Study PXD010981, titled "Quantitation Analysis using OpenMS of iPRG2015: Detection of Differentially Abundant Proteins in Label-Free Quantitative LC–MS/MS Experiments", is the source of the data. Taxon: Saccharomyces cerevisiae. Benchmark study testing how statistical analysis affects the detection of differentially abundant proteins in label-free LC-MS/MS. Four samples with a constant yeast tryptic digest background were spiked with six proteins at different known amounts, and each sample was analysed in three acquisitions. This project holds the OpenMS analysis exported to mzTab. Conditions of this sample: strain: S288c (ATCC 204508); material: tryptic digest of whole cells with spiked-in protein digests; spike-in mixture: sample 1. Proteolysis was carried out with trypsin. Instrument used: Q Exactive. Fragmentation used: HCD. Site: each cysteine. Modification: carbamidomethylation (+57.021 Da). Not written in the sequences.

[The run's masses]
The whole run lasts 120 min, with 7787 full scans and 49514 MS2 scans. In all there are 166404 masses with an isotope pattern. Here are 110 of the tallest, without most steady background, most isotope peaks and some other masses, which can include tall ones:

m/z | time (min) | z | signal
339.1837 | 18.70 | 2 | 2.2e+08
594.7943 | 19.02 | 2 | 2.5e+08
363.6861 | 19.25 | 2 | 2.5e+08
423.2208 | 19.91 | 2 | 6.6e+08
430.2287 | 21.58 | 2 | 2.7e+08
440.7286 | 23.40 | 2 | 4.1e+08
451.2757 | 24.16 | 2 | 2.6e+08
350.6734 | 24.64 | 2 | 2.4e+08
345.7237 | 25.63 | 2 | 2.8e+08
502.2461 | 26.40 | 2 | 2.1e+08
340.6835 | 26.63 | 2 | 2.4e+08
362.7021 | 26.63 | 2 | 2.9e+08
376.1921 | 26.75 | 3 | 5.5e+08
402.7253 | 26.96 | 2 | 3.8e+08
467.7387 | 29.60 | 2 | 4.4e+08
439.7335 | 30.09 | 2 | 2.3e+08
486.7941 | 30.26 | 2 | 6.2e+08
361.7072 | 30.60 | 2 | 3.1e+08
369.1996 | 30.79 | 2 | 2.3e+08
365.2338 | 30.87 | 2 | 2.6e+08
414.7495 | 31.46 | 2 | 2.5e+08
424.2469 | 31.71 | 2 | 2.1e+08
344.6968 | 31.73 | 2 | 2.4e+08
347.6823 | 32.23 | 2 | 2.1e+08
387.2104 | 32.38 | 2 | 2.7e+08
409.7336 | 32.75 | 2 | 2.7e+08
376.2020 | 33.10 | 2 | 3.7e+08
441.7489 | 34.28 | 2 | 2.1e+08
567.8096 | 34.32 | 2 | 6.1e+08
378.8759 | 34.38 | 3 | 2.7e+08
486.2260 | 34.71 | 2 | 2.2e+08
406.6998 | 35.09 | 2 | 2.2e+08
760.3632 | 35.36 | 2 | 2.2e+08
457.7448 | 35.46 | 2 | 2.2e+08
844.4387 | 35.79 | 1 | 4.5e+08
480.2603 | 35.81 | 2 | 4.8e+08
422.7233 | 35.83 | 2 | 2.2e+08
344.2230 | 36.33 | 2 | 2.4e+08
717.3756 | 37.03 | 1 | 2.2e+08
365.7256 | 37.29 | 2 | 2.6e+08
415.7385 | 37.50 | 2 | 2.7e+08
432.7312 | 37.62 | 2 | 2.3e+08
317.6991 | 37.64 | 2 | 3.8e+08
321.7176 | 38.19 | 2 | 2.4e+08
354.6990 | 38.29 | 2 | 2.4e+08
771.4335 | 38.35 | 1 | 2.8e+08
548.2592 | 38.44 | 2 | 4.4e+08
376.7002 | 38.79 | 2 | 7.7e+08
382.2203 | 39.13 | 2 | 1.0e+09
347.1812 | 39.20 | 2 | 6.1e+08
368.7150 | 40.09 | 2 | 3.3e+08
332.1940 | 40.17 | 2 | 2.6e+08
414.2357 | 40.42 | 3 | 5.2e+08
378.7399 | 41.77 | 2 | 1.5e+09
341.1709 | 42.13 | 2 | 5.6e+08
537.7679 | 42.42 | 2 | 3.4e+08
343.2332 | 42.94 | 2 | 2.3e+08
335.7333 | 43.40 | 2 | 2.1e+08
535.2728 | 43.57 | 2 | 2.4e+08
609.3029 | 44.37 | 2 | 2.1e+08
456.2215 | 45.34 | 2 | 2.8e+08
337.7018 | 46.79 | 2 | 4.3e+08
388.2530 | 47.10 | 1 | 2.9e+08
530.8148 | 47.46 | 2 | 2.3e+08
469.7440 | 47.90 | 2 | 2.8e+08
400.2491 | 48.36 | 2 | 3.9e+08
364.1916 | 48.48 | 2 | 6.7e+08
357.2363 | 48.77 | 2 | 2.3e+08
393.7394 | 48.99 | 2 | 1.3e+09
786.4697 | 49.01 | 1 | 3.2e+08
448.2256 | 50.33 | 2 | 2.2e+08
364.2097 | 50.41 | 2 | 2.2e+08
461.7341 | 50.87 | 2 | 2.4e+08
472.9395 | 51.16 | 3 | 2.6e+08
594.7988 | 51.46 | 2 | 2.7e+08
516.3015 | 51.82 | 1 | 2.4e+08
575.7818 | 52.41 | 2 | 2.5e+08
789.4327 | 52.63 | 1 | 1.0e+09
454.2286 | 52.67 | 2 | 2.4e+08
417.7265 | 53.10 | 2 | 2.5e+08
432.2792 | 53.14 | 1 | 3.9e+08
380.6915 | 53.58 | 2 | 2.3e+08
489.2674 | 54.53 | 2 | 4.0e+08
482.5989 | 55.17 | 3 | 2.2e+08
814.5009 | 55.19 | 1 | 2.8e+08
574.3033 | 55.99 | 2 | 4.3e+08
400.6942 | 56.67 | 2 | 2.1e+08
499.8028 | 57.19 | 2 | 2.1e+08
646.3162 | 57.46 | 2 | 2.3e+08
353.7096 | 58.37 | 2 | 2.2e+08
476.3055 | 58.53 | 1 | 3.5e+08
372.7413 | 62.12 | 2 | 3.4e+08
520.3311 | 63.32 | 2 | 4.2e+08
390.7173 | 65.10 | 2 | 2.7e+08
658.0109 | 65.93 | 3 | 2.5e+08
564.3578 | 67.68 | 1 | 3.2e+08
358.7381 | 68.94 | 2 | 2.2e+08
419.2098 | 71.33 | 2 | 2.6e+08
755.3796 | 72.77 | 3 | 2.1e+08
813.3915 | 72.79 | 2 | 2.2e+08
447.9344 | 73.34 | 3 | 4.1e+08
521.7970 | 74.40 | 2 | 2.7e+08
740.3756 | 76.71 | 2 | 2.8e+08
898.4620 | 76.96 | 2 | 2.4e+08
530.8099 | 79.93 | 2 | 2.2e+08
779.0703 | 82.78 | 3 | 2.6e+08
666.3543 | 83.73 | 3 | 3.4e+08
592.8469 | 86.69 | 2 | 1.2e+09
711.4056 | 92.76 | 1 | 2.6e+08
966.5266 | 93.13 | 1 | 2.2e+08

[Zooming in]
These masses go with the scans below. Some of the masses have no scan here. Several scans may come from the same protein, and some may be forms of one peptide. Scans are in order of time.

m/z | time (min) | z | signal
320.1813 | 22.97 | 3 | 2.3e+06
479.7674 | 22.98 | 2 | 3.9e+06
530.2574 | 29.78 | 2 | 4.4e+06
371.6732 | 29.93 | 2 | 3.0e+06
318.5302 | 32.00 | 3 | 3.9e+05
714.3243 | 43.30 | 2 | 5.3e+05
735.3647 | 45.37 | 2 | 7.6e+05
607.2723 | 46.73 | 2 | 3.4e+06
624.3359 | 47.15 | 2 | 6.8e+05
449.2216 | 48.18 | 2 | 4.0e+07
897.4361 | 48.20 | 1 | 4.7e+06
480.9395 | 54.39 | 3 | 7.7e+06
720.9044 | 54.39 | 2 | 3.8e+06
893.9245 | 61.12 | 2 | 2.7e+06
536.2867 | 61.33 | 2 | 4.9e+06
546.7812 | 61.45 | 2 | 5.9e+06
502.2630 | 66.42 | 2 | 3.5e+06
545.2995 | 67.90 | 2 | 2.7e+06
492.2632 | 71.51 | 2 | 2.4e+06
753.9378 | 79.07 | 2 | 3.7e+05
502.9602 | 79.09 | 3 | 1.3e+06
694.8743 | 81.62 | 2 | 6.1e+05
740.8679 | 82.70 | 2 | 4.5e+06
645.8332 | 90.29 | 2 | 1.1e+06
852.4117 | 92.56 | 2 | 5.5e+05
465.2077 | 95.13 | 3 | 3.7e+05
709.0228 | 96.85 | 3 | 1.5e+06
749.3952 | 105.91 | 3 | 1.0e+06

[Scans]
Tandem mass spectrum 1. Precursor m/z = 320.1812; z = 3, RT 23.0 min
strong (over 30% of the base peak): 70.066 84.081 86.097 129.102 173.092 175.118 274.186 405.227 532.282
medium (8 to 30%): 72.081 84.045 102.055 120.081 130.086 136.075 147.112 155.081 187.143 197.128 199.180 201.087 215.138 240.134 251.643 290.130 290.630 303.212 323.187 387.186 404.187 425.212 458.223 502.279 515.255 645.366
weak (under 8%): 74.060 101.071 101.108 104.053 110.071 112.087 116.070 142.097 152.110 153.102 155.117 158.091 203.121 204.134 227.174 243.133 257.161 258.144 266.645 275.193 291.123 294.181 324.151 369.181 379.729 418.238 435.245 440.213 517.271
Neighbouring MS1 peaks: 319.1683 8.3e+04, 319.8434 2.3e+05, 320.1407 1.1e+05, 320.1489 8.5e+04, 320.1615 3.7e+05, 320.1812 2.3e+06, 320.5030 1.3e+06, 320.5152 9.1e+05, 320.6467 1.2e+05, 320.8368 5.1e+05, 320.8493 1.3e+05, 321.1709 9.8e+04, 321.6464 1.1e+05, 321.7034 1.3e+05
Fragment assignments:
y1+ +K: 147.112
y1++: 74.060
y2+ +R: 303.212
y2++: 152.110
y3+ +D: 418.238
y4+ +N: 532.282
y4++: 266.645
y5+ +L: 645.366
y5++: 323.187
y6++ +L: 379.729
b2+ +AE: 201.087
y1-H2O+: 129.102
y1-NH3+: 130.086
y4-NH3+: 515.255
y7-H2O++: 435.245
a2+: 173.092
Imm-E-H2O: 84.045
Imm-K-NH3: 84.081
Imm-L/I: 86.097
Imm-K: 101.108
Imm-E: 102.055
Imm-R-NH3: 112.087
Putative peptide: AELLNDRK
Probability: 0.99
Lower-ranked matches: none

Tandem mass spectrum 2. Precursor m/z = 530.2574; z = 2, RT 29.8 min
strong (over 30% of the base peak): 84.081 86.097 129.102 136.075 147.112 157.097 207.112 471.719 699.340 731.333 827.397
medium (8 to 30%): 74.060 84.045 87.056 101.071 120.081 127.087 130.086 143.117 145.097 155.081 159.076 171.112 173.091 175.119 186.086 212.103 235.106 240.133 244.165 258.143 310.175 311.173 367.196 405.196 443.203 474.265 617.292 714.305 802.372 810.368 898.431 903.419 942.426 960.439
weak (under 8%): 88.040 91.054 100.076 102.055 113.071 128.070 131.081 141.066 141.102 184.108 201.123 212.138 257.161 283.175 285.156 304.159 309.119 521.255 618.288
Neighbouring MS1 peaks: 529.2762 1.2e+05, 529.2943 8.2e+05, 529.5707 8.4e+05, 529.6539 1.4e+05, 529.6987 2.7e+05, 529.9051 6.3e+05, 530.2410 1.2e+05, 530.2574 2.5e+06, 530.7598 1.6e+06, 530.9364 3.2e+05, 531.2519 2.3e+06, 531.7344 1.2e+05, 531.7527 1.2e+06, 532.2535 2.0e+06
Fragment assignments:
y1+ +K: 147.112
y2+ +Y: 310.175
y3+ +G: 367.196
y5+ +SY: 617.292
y6+ +N: 731.333
y7+ +A: 802.372
y8+ +T: 903.419
y9+ +G: 960.439
b2+ +VG: 157.097
b3+ +T: 258.143
y1-NH3+: 130.086
y6-NH3+: 714.305
y8-H2O++: 443.203
y9-H2O+: 942.426
y9-H2O++: 471.719
b3-H2O+: 240.133
b4-H2O+: 311.173
a2+: 129.102
precursor-H2O++: 521.255
int. GT-CO: 131.081
int. GT-H2O: 141.066
int. TA-CO: 145.097
int. TA-H2O: 155.081
int. GT: 159.076
int. TA: 173.091
int. AN: 186.086
Imm-T: 74.060
Imm-K-NH3: 84.081
Imm-N: 87.056
Imm-Y: 136.075
Putative peptide: VGTANSYGYK
Probability: 0.99
Lower-ranked matches: none

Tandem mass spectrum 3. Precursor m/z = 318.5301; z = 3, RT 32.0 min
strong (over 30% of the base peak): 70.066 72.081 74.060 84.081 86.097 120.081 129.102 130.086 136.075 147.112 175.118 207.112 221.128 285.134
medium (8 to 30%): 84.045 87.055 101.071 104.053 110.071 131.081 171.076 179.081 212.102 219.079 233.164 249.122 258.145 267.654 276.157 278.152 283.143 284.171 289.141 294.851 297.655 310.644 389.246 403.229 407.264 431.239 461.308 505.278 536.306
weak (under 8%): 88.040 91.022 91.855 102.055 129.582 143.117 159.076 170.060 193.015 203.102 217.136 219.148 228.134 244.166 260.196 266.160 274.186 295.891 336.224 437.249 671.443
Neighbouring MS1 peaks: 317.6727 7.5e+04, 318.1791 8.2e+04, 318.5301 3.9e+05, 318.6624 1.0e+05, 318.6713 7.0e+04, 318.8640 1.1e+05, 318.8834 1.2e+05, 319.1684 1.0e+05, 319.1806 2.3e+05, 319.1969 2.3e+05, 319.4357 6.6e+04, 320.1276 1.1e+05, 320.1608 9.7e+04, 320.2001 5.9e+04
Fragment assignments: no assignments
Putative peptide: none found

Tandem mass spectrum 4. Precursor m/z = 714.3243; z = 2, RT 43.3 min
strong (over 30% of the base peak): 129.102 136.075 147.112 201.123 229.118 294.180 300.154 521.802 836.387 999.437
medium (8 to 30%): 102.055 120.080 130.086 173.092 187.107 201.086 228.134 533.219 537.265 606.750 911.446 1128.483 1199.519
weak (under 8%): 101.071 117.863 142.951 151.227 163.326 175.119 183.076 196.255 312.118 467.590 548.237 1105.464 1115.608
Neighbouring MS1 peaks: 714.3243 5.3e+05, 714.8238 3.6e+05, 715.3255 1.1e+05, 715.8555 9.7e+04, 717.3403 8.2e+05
Fragment assignments:
y1+ +K: 147.112
y2+ +F: 294.180
y5+ +GAD: 537.265
y8+ +GNQ: 836.387
y10+ +EY: 1128.483
y11+ +A: 1199.519
b2+ +VE: 229.118
b3+ +A: 300.154
y1-H2O+: 129.102
y1-NH3+: 130.086
a2+: 201.123
int. EA-CO: 173.092
int. EA-H2O: 183.076
int. EA: 201.086
Imm-Q: 101.071
Imm-E: 102.055
Imm-F: 120.080
Imm-Y: 136.075
Putative peptide: VEAEYGNQGADFK
Probability: 0.99
Lower-ranked matches: none

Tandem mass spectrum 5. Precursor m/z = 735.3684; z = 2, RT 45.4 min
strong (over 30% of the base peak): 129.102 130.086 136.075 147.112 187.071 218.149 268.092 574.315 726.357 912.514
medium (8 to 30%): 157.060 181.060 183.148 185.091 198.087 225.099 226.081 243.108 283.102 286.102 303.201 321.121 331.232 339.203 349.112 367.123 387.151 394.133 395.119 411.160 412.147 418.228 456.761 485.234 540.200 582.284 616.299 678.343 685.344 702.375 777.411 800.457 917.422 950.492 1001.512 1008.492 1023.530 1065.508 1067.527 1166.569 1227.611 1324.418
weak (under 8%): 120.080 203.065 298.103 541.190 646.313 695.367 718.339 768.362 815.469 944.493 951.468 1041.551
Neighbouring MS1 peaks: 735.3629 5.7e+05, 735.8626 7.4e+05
Fragment assignments:
y1+ +K: 147.112
y2+ +A: 218.149
y3+ +I: 331.232
y5+ +NE: 574.315
y6+ +Q: 702.375
y7+ +I: 815.469
y8+ +P: 912.514
y8++: 456.761
y9+ +E: 1041.551
y11+ +GE: 1227.611
b2+ +QN: 243.108
b7+: 768.362
y1-H2O+: 129.102
y1-NH3+: 130.086
y6-NH3+: 685.344
y9-H2O+: 1023.530
b2-H2O+: 225.099
b2-NH3+: 226.081
b3-NH3+: 283.102
b4-H2O+: 411.160
b4-NH3+: 412.147
b5-H2O+: 540.200
b5-NH3+: 541.190
precursor-H2O++: 726.357
int. GE: 187.071
int. PIQ: 339.203
int. IQNE: 485.234
int. PIQNE: 582.284
int. PIQNEI: 695.367
Putative peptide: QNGEEPIQNEIAK
Probability: 0.90
Lower-ranked matches: none

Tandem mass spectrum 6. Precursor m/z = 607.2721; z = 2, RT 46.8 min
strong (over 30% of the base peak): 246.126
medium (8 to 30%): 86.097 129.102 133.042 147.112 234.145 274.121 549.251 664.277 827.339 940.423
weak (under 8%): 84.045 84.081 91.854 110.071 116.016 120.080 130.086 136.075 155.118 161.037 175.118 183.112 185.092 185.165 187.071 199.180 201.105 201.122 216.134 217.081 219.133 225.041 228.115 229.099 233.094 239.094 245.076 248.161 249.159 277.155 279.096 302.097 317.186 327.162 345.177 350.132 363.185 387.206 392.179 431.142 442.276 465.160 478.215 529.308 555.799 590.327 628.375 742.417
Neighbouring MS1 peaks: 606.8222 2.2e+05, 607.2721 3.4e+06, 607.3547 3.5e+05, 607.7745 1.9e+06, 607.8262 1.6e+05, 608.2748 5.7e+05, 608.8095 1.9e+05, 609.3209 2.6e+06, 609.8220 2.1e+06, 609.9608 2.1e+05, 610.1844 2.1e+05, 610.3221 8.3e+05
Fragment assignments:
y1+ +K: 147.112
y2+ +S: 234.145
y3+ +E: 363.185
y4+ +D: 478.215
y5+ +A: 549.251
y6+ +D: 664.277
y7+ +Y: 827.339
y8+ +L: 940.423
b2+ +CI: 274.121
b3+ +L: 387.206
y1-H2O+: 129.102
y1-NH3+: 130.086
y2-H2O+: 216.134
y3-H2O+: 345.177
a1+: 133.042
a2+: 246.126
int. DA: 187.071
int. ES: 217.081
int. DE: 245.076
int. LY-CO: 249.159
int. LY: 277.155
int. YD: 279.096
int. DAD: 302.097
int. YDA: 350.132
int. LYD: 392.179
int. DADE: 431.142
int. YDAD: 465.160
Imm-E-H2O: 84.045
Imm-K-NH3: 84.081
Imm-L/I: 86.097
Imm-Y: 136.075
Putative peptide: CILYDADESK
Probability: 0.99
Lower-ranked matches: none

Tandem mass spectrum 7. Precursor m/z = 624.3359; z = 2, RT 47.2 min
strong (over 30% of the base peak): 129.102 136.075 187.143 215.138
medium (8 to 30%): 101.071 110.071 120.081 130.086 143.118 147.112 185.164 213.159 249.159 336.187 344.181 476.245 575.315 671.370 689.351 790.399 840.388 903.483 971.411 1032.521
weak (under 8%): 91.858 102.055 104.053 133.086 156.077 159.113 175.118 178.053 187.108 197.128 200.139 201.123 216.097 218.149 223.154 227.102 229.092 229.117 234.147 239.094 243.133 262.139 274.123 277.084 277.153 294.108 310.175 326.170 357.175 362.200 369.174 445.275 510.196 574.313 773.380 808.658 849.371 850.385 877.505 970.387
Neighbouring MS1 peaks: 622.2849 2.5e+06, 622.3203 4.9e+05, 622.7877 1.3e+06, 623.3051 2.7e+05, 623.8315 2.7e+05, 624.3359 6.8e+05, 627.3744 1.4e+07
Fragment assignments:
y1+ +K: 147.112
y3+ +NT: 362.200
y4+ +N: 476.245
y5+ +V: 575.315
y6+ +N: 689.351
y7+ +T: 790.399
y8+ +I: 903.483
y9+ +E: 1032.521
b2+ +TL: 215.138
b3+ +E: 344.181
y1-H2O+: 129.102
y1-NH3+: 130.086
y7-NH3+: 773.380
b2-H2O+: 197.128
b3-H2O+: 326.170
a2+: 187.143
int. TN: 216.097
int. NN: 229.092
int. LE: 243.133
Imm-E: 102.055
Putative peptide: TLEITNVNNTK as its M+1 isotope
Probability: 0.99
Lower-ranked matches: none

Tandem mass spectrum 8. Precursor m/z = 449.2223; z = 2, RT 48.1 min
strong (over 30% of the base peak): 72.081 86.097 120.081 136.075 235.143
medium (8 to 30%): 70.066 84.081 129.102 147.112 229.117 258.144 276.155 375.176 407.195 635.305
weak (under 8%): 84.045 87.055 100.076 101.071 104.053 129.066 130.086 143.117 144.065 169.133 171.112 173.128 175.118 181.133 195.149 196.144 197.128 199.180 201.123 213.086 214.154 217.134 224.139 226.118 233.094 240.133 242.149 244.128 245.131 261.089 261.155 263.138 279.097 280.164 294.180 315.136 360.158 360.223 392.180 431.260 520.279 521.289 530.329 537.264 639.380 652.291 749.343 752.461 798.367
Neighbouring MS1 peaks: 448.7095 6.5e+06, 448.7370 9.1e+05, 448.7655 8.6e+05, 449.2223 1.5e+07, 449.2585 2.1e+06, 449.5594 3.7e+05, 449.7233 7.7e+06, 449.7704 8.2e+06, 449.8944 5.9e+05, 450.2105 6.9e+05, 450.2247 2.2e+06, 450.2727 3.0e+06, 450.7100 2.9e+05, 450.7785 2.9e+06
Fragment assignments:
y1+ +K: 147.112
y2+ +E: 276.155
y3+ +M: 407.195
y4+ +L: 520.279
y5+ +D: 635.305
y6+ +Y: 798.367
b2+ +VY: 263.138
y1-H2O+: 129.102
y1-NH3+: 130.086
y2-H2O+: 258.144
b2-H2O+: 245.131
b3-H2O+: 360.158
a2+: 235.143
int. DL-CO: 201.123
int. DL: 229.117
int. ME-CO: 233.094
int. ME: 261.089
int. YD: 279.097
int. YDL: 392.180
Imm-V: 72.081
Imm-E-H2O: 84.045
Imm-K-NH3: 84.081
Imm-L/I: 86.097
Imm-M: 104.053
Imm-Y: 136.075
Putative peptide: VYDLMEK
Probability: 0.99
Lower-ranked matches: none

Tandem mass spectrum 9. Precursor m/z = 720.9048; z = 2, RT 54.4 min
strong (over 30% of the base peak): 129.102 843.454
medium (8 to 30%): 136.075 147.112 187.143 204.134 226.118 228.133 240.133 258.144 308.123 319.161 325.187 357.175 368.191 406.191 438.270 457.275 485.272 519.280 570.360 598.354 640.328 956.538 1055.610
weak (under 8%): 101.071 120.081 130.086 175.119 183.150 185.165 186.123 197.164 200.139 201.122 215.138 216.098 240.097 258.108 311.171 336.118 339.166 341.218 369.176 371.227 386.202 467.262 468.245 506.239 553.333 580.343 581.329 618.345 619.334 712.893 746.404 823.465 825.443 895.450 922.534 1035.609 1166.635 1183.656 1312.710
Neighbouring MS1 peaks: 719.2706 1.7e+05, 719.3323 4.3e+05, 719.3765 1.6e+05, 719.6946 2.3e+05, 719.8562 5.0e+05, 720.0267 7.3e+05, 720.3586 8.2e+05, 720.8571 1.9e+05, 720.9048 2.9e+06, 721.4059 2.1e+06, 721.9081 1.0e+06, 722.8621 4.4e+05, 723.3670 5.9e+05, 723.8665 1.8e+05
Fragment assignments:
y1+ +K: 147.112
y2+ +G: 204.134
y3+ +D: 319.161
y4+ +S: 406.191
y5+ +I: 519.280
y6+ +V: 618.345
y7+ +Q: 746.404
y8+ +P: 843.454
y9+ +I: 956.538
y10+ +V: 1055.610
y11+ +Q: 1183.656
y12+ +E: 1312.710
b2+ +KE: 258.144
b3+ +Q: 386.202
b4+ +V: 485.272
b5+ +I: 598.354
b7+ +PQ: 823.465
b8+ +V: 922.534
b9+ +I: 1035.609
b11++ +SD: 619.334
y1-H2O+: 129.102
y1-NH3+: 130.086
y2-H2O+: 186.123
y8-H2O+: 825.443
y11-NH3+: 1166.635
b2-H2O+: 240.133
b3-H2O+: 368.191
b3-NH3+: 369.176
b4-H2O+: 467.262
b4-NH3+: 468.245
b5-H2O+: 580.343
b5-NH3+: 581.329
a4+: 457.275
a5+: 570.360
int. QV-CO: 200.139
int. IS: 201.122
int. PQ: 226.118
int. QV: 228.133
int. EQ-H2O: 240.097
int. EQ: 258.108
int. PQV: 325.187
int. EQV-H2O: 339.166
int. QVI: 341.218
int. EQV: 357.175
int. QVIP: 438.270
int. PQVISD: 640.328
Imm-Q: 101.071
Putative peptide: KEQVIPQVISDGK
Probability: 0.99
Lower-ranked matches: none

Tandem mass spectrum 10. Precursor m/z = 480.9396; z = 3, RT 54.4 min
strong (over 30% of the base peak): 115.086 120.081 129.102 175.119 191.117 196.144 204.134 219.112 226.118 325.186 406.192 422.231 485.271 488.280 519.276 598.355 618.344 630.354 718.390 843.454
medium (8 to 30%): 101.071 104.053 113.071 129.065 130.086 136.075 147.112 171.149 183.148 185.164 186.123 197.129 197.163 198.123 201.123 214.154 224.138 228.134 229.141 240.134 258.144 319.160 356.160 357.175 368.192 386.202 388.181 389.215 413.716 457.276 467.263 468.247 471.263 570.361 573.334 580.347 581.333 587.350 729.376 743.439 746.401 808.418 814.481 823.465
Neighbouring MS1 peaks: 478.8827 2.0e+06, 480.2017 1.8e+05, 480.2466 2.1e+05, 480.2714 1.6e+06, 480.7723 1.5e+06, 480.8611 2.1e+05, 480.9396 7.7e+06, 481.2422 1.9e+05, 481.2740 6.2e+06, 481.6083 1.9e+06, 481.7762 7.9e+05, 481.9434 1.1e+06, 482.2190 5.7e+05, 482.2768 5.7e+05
Same neutral mass as scan 9, in a different charge state and at about the same time. The peaks in common include that scan's y1+, y2+, y3+, y4+, y5+, y6+, y7+ and y8+.
Fragment assignments:
y1+ +K: 147.112
y2+ +G: 204.134
y3+ +D: 319.160
y4+ +S: 406.192
y5+ +I: 519.276
y6+ +V: 618.344
y7+ +Q: 746.401
y8+ +P: 843.454
y8++: 422.231
b2+ +KE: 258.144
b3+ +Q: 386.202
b4+ +V: 485.271
b5+ +I: 598.355
b7+ +PQ: 823.465
y1-H2O+: 129.102
y1-NH3+: 130.086
y2-H2O+: 186.123
y4-H2O+: 388.181
y7-NH3+: 729.376
y8-NH3++: 413.716
b2-H2O+: 240.134
b3-H2O+: 368.192
b4-H2O+: 467.263
b4-NH3+: 468.247
b5-H2O+: 580.347
b5-NH3+: 581.333
a4+: 457.276
a5+: 570.361
int. PQ-CO: 198.123
int. IS: 201.123
int. PQ: 226.118
int. QV: 228.134
int. PQV: 325.186
int. EQV: 357.175
Imm-Q: 101.071
Putative peptide: KEQVIPQVISDGK
Probability: 0.99
Lower-ranked matches: none

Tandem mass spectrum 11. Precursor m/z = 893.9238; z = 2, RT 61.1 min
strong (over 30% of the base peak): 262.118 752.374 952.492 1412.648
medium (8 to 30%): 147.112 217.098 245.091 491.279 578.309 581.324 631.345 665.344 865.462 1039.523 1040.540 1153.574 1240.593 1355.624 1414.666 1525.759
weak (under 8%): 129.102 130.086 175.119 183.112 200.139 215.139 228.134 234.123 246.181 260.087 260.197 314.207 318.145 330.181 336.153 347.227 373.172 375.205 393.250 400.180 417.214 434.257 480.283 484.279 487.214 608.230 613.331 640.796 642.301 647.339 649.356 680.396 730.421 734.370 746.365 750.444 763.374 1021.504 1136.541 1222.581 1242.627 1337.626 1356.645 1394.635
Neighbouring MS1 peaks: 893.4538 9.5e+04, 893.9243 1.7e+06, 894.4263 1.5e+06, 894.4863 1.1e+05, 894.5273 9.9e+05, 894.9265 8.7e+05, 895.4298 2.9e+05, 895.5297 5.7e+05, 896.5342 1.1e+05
Fragment assignments:
y1+ +K: 147.112
y2+ +L: 260.197
y3+ +S: 347.227
y4+ +S: 434.257
y5+ +G: 491.279
y6+ +S: 578.309
y7+ +S: 665.344
y8+ +S: 752.374
y9+ +L: 865.462
y10+ +S: 952.492
y11+ +S: 1039.523
y12+ +N: 1153.574
y13+ +S: 1240.593
y14+ +D: 1355.624
y15+ +G: 1412.648
y16++ +I: 763.374
b2+ +FN: 262.118
b3+ +I: 375.205
y1-H2O+: 129.102
y1-NH3+: 130.086
y7-H2O+: 647.339
y8-H2O+: 734.370
y11-H2O+: 1021.504
y12-NH3+: 1136.541
y13-H2O+: 1222.581
y14-H2O+: 1337.626
y15-H2O+: 1394.635
b2-NH3+: 245.091
a2+: 234.123
int. NI-CO: 200.139
int. NI: 228.134
int. GDS: 260.087
int. IGDS: 373.172
int. NIGD: 400.180
Putative peptide: FNIGDSNSSLSSSGSSLK
Probability: 0.99
Lower-ranked matches: none

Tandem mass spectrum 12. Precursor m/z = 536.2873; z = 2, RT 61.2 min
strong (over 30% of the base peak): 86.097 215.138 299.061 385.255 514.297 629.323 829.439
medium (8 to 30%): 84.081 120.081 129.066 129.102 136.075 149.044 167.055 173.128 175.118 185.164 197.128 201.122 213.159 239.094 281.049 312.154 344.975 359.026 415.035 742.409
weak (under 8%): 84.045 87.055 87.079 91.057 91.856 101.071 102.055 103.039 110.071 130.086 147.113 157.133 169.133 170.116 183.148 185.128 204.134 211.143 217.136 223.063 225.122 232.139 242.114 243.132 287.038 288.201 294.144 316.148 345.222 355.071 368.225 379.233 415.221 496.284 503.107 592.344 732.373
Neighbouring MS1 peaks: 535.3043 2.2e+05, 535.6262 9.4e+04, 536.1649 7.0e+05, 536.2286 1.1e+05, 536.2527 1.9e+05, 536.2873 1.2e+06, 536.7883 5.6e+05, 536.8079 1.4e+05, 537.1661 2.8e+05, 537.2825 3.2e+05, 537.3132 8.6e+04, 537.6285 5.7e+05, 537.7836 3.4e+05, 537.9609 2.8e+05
Fragment assignments:
y1+ +R: 175.118
y2+ +I: 288.201
y3+ +P: 385.255
y4+ +E: 514.297
y5+ +D: 629.323
y6+ +L: 742.409
y7+ +S: 829.439
y7++: 415.221
b2+ +EI: 243.132
y3-NH3+: 368.225
y4-H2O+: 496.284
b2-H2O+: 225.122
b3-H2O+: 312.154
a1+: 102.055
a2+: 215.138
int. IS-CO: 173.128
int. PI-CO: 183.148
int. IS: 201.122
int. PI: 211.143
int. SLD: 316.148
Imm-E-H2O: 84.045
Imm-L/I: 86.097
Putative peptide: EISLDEPIR
Probability: 0.99
Lower-ranked matches: none

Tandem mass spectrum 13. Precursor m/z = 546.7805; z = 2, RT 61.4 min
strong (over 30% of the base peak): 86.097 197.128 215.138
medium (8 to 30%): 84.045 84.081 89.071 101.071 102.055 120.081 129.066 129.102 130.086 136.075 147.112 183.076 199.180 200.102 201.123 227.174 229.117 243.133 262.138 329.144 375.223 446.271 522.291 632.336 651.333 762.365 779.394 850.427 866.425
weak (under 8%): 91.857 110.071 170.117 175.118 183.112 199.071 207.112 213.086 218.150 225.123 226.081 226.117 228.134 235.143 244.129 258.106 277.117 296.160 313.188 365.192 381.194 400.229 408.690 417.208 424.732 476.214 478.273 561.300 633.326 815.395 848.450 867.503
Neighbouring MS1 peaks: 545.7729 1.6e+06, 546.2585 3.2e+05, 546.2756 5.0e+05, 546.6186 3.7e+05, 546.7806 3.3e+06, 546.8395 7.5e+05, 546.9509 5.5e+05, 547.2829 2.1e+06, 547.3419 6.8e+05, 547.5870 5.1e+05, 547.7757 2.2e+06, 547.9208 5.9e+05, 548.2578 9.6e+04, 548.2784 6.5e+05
Fragment assignments:
y1+ +K: 147.112
y2+ +D: 262.138
y3+ +L: 375.223
y4+ +F: 522.291
y5+ +E: 651.333
y6+ +Q: 779.394
y7+ +A: 850.427
b2+ +EI: 243.133
y1-H2O+: 129.102
y1-NH3+: 130.086
y2-H2O+: 244.129
y5-H2O+: 633.326
y6-NH3+: 762.365
y6-H2O++: 381.194
y7-NH3++: 417.208
b2-H2O+: 225.123
b3-H2O+: 296.160
a1+: 102.055
a2+: 215.138
int. AQ: 200.102
int. LD-CO: 201.123
int. LD: 229.117
int. QE: 258.106
int. EF: 277.117
int. IAQ: 313.188
int. AQE: 329.144
int. AQEF: 476.214
Imm-E-H2O: 84.045
Imm-K-NH3: 84.081
Imm-L/I: 86.097
Imm-Q: 101.071
Imm-F: 120.081
Putative peptide: EIAQEFLDK
Probability: 0.99
Lower-ranked matches: none

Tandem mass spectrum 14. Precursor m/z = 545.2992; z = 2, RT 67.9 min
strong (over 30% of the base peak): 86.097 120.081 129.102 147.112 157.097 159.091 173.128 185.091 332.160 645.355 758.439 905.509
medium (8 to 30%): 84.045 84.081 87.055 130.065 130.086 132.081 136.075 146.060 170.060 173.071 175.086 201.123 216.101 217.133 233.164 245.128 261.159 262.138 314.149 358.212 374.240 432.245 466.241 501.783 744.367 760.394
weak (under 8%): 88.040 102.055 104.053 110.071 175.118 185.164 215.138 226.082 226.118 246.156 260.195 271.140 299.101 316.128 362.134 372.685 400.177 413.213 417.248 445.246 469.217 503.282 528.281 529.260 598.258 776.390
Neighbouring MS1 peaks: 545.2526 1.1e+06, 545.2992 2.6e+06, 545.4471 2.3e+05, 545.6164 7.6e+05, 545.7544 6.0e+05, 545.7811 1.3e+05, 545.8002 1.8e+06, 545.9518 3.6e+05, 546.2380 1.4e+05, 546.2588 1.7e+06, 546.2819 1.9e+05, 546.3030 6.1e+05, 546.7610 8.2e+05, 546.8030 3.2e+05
Fragment assignments:
y1+ +K: 147.112
y2+ +D: 262.138
y4+ +GL: 432.245
y6+ +VN: 645.355
y7+ +L: 758.439
y8+ +F: 905.509
y9++ +P: 501.783
b2+ +SP: 185.091
b3+ +F: 332.160
b4+ +L: 445.246
y1-H2O+: 129.102
y1-NH3+: 130.086
y5-H2O+: 528.281
y5-NH3+: 529.260
b3-H2O+: 314.149
a2+: 157.097
a4+: 417.248
int. PF-CO: 217.133
int. FL-CO: 233.164
int. PF: 245.128
int. FL: 261.159
int. VNG: 271.140
int. PFL: 358.212
Imm-K-NH3: 84.081
Imm-L/I: 86.097
Imm-N: 87.055
Imm-D: 88.040
Imm-F: 120.081
Putative peptide: SPFLVNGLDK
Probability: 0.99
Lower-ranked matches: none

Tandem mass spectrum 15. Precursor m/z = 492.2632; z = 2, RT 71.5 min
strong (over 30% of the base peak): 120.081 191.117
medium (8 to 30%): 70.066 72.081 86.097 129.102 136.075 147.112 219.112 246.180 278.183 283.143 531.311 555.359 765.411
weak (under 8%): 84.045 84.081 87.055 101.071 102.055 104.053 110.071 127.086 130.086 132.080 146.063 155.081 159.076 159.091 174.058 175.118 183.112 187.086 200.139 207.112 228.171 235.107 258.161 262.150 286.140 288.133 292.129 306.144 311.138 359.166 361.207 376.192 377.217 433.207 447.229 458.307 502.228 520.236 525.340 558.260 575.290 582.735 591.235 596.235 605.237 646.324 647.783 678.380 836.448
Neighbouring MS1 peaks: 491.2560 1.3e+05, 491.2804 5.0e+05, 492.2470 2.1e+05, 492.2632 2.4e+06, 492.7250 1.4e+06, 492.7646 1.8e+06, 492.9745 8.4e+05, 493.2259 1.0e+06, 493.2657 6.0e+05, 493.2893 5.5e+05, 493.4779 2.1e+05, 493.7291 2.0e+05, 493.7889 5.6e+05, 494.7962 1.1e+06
Fragment assignments:
y1+ +K: 147.112
y2+ +V: 246.180
y3+ +D: 361.207
y5+ +GI: 531.311
y6+ +F: 678.380
y7+ +S: 765.411
y8+ +A: 836.448
b2+ +FA: 219.112
b3+ +S: 306.144
y1-H2O+: 129.102
y1-NH3+: 130.086
y2-H2O+: 228.171
b3-H2O+: 288.133
a2+: 191.117
int. AS: 159.076
int. SF-CO: 207.112
int. SF: 235.107
int. GID: 286.140
int. SFG: 292.129
int. FGID: 433.207
Imm-V: 72.081
Imm-K-NH3: 84.081
Imm-L/I: 86.097
Imm-F: 120.081
Putative peptide: FASFGIDVK
Probability: 0.99
Lower-ranked matches: none

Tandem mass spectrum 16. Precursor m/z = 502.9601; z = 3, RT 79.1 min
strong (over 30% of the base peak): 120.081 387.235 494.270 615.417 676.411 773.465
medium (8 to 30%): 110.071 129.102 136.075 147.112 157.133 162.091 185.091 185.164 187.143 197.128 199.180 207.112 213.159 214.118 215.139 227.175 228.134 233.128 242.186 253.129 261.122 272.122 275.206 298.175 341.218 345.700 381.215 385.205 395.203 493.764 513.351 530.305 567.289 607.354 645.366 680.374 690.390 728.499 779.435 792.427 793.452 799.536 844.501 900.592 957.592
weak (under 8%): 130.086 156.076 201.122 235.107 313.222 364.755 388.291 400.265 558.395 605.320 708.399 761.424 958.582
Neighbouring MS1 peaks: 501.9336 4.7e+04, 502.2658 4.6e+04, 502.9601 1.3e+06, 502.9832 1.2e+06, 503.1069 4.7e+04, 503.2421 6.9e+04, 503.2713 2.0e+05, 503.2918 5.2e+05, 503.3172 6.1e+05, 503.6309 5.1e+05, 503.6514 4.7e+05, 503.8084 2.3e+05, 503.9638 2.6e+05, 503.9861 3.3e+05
Fragment assignments:
y1+ +K: 147.112
y3+ +RP: 400.265
y4+ +I: 513.351
y5+ +Y: 676.411
y6+ +P: 773.465
y6++: 387.235
y7+ +A: 844.501
y8+ +L: 957.592
b2+ +FS: 235.107
y1-H2O+: 129.102
y1-NH3+: 130.086
a2+: 207.112
int. PYIR: 530.305
Imm-F: 120.081
Imm-Y: 136.075
Putative peptide: FSTTLLAPYIRPK
Probability: 0.99
Lower-ranked matches: none
Probable second peptide in the scan: HGTVVLTALGGILKK/3 at m/z 502.98, with y2+ 275.206, y3+ 388.291, b4+ 395.203, b5+ 494.270, y5+ 558.395, b6+ 607.354, y6+ 615.417, b7+ 708.399, y7+ 728.499, b8+ 779.435, y8+ 799.536

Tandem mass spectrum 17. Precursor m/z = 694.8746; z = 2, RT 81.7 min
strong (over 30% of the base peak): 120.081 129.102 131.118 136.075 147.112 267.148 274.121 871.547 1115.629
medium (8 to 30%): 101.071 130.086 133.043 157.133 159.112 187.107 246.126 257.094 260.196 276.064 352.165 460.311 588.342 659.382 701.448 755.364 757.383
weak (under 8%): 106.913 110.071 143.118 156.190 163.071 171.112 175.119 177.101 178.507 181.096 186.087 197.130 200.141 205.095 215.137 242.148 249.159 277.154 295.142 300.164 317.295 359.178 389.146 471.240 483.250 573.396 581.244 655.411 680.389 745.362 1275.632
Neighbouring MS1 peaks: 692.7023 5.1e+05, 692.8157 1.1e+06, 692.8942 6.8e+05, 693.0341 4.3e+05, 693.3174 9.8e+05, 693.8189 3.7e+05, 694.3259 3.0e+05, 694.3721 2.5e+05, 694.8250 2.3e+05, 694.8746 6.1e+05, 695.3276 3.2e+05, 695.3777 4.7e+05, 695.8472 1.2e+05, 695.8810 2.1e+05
Fragment assignments:
y1+ +K: 147.112
y2+ +I: 260.196
y4+ +SL: 460.311
y5+ +L: 573.396
y6+ +Q: 701.448
y10+: 1115.629
b2+ +LC: 274.121
b3+ +D: 389.146
y1-H2O+: 129.102
y1-NH3+: 130.086
a2+: 246.126
Imm-Q: 101.071
Imm-C(cam): 133.043
Putative peptide: LCDEGIQLSLIK
Probability: 0.99
Lower-ranked matches: none

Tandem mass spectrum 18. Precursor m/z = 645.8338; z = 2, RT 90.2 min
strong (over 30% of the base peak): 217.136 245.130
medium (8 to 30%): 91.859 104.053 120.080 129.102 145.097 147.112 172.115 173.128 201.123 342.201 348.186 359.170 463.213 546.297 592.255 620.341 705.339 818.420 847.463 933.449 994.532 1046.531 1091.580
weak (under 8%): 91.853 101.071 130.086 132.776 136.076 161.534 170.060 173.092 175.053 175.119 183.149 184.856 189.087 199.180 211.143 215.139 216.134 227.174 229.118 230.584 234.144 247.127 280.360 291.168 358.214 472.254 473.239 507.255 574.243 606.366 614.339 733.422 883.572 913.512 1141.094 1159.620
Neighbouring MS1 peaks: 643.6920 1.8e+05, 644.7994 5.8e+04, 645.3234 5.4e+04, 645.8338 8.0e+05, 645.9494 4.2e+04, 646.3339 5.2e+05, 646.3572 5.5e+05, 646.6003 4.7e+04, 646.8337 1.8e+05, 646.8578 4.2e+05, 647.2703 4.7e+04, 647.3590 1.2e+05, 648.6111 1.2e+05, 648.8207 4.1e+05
Fragment assignments:
y1+ +K: 147.112
y2+ +S: 234.144
y3+ +G: 291.168
y4+ +G: 348.186
y5+ +D: 463.213
y6+ +E: 592.255
y7+ +L: 705.339
y8+ +L: 818.420
y9+ +D: 933.449
y10+ +L: 1046.531
y11+ +L: 1159.620
b2+ +ML: 245.130
b3+ +L: 358.214
b4+ +D: 473.239
y1-H2O+: 129.102
y1-NH3+: 130.086
y2-H2O+: 216.134
y6-H2O+: 574.243
a2+: 217.136
int. LL-CO: 199.180
int. LD-CO: 201.123
int. LL: 227.174
int. LD: 229.118
int. LLD: 342.201
Imm-M: 104.053
Putative peptide: MLLDLLEDGGSK
Probability: 0.99
Lower-ranked matches: none

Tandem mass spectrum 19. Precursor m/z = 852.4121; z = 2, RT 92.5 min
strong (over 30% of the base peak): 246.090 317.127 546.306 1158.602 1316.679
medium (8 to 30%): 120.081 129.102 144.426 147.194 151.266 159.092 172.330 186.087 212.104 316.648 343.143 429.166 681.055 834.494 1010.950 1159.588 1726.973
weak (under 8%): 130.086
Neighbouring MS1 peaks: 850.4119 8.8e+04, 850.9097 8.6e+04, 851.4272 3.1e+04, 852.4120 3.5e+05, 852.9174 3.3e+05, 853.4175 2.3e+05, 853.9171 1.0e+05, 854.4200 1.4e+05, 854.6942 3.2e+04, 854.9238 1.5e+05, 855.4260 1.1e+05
Fragment assignments:
y4+: 546.306
y9+: 1158.602
y11+ +GT: 1316.679
b2+ +MN: 246.090
b3+ +A: 317.127
y1-H2O+: 129.102
y1-NH3+: 130.086
int. NA: 186.087
Imm-W: 159.092
Putative peptide: MNAAGTPDTWINWVK
Probability: 0.90
Lower-ranked matches: none

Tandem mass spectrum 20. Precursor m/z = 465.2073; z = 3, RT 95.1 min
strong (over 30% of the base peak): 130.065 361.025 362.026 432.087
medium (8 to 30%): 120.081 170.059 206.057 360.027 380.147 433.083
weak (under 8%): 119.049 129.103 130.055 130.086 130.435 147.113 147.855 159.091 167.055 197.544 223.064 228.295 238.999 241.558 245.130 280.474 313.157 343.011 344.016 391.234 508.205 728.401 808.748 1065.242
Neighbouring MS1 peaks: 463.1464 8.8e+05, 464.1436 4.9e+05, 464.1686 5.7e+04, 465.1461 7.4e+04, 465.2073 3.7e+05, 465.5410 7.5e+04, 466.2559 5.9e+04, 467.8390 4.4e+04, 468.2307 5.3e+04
Fragment assignments: no assignments
Putative peptide: none found

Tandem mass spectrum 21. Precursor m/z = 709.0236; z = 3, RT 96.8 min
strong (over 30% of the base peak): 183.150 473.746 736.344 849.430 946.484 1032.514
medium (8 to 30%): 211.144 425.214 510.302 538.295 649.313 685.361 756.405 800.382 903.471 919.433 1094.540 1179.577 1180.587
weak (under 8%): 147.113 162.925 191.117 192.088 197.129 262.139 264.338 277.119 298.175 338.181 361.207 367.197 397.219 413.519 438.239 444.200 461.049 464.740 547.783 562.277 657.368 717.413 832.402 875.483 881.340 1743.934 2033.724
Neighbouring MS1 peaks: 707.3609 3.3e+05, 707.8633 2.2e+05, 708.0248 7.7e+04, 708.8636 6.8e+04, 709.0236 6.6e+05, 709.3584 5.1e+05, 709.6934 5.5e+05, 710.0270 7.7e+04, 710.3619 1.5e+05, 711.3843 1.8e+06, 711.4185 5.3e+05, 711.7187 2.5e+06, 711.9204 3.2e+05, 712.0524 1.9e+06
Fragment assignments:
y1+ +K: 147.113
y2+ +D: 262.139
y3+ +V: 361.207
y5+ +SN: 562.277
y6+ +S: 649.313
y7+ +S: 736.344
y8+ +L: 849.430
y9+ +P: 946.484
y9++: 473.746
b4+: 425.214
b5+ +I: 538.295
b6+ +F: 685.361
b7+ +A: 756.405
b8+ +F: 903.471
b9+ +E: 1032.514
b10+ +F: 1179.577
y8-NH3+: 832.402
y9-H2O++: 464.740
a4+: 397.219
a5+: 510.302
a6+: 657.368
int. PL-CO: 183.150
int. PL: 211.144
int. FE: 277.119
int. PLS: 298.175
int. SHI: 338.181
Putative peptide: LSSHIFAFEFPLSSSNVDK
Probability: 0.99
Lower-ranked matches: none

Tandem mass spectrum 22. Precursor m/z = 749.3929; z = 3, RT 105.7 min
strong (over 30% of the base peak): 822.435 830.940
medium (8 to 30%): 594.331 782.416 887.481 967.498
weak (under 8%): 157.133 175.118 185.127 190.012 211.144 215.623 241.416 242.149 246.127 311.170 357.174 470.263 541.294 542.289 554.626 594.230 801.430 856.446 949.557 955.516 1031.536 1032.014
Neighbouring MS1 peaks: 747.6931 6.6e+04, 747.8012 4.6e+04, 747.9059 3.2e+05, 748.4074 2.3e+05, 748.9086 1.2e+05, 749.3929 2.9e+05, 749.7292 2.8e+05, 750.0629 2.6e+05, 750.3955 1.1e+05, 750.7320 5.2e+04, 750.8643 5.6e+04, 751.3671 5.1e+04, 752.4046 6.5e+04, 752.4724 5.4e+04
Fragment assignments:
y1+ +R: 175.118
y13++: 782.416
y14++ +P: 830.940
y15++ +I: 887.481
y16++ +C: 967.498
y18++ +GA: 1031.536
b2+ +AL: 185.127
b3+ +G: 242.149
y14-NH3++: 822.435
a2+: 157.133
int. IP: 211.144
Putative peptide: ALGACIPPISFFSSLRPQER
Probability: 0.90
Lower-ranked matches: none

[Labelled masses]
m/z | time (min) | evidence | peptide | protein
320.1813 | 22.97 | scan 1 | AELLNDRK | RPB11
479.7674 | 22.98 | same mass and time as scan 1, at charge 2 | AELLNDRK | RPB11
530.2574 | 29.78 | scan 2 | VGTANSYGYK | NTH1
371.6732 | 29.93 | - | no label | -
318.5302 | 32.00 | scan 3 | no label | -
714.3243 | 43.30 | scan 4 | VEAEYGNQGADFK | NTH1
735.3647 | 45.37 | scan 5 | QNGEEPIQNEIAK | WTM2
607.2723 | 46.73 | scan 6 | CILYDADESK | RET1
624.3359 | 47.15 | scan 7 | TLEITNVNNTK as its M+1 isotope | TRA1
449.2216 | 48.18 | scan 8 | VYDLMEK | ADH3
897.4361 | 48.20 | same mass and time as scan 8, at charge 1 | VYDLMEK | ADH3
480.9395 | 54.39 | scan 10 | KEQVIPQVISDGK | URA4
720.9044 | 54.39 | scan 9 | KEQVIPQVISDGK | URA4
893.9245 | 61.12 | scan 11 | FNIGDSNSSLSSSGSSLK | TDA3
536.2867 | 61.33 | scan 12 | EISLDEPIR | KRE33
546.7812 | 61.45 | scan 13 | EIAQEFLDK | PHO13
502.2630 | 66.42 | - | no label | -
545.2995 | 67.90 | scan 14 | SPFLVNGLDK | PHO13
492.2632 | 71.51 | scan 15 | FASFGIDVK | PHO13
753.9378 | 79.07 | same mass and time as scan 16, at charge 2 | FSTTLLAPYIRPK | TRA1
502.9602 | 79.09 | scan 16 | FSTTLLAPYIRPK | TRA1
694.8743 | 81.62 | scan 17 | LCDEGIQLSLIK | TRA1
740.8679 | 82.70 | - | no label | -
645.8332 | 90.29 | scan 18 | MLLDLLEDGGSK | IES2
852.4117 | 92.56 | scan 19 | MNAAGTPDTWINWVK | TRA1
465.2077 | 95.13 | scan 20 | no label | -
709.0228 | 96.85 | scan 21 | LSSHIFAFEFPLSSSNVDK | DIG1
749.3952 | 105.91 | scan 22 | ALGACIPPISFFSSLRPQER | NTH1

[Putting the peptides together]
- Scans 2, 4 and 22: 3 peptides of Cytosolic neutral trehalase (NTH1, P32356). These scans cover residues 133-142, 687-699 and 727-746 of its 751 residues.
- Scans 7, 16, 17 and 19: 4 peptides of SAGA complex/NuA4 acetyltransferase complex subunit TRA1 (TRA1, P38811). These scans cover residues 1957-1971, 2042-2052, 2816-2827 and 3283-3295 of its 3744 residues.
- Scans 13, 14 and 15: 3 peptides of 4-nitrophenylphosphatase (PHO13, P19881). These scans cover residues 15-23, 77-85 and 149-158 of its 312 residues.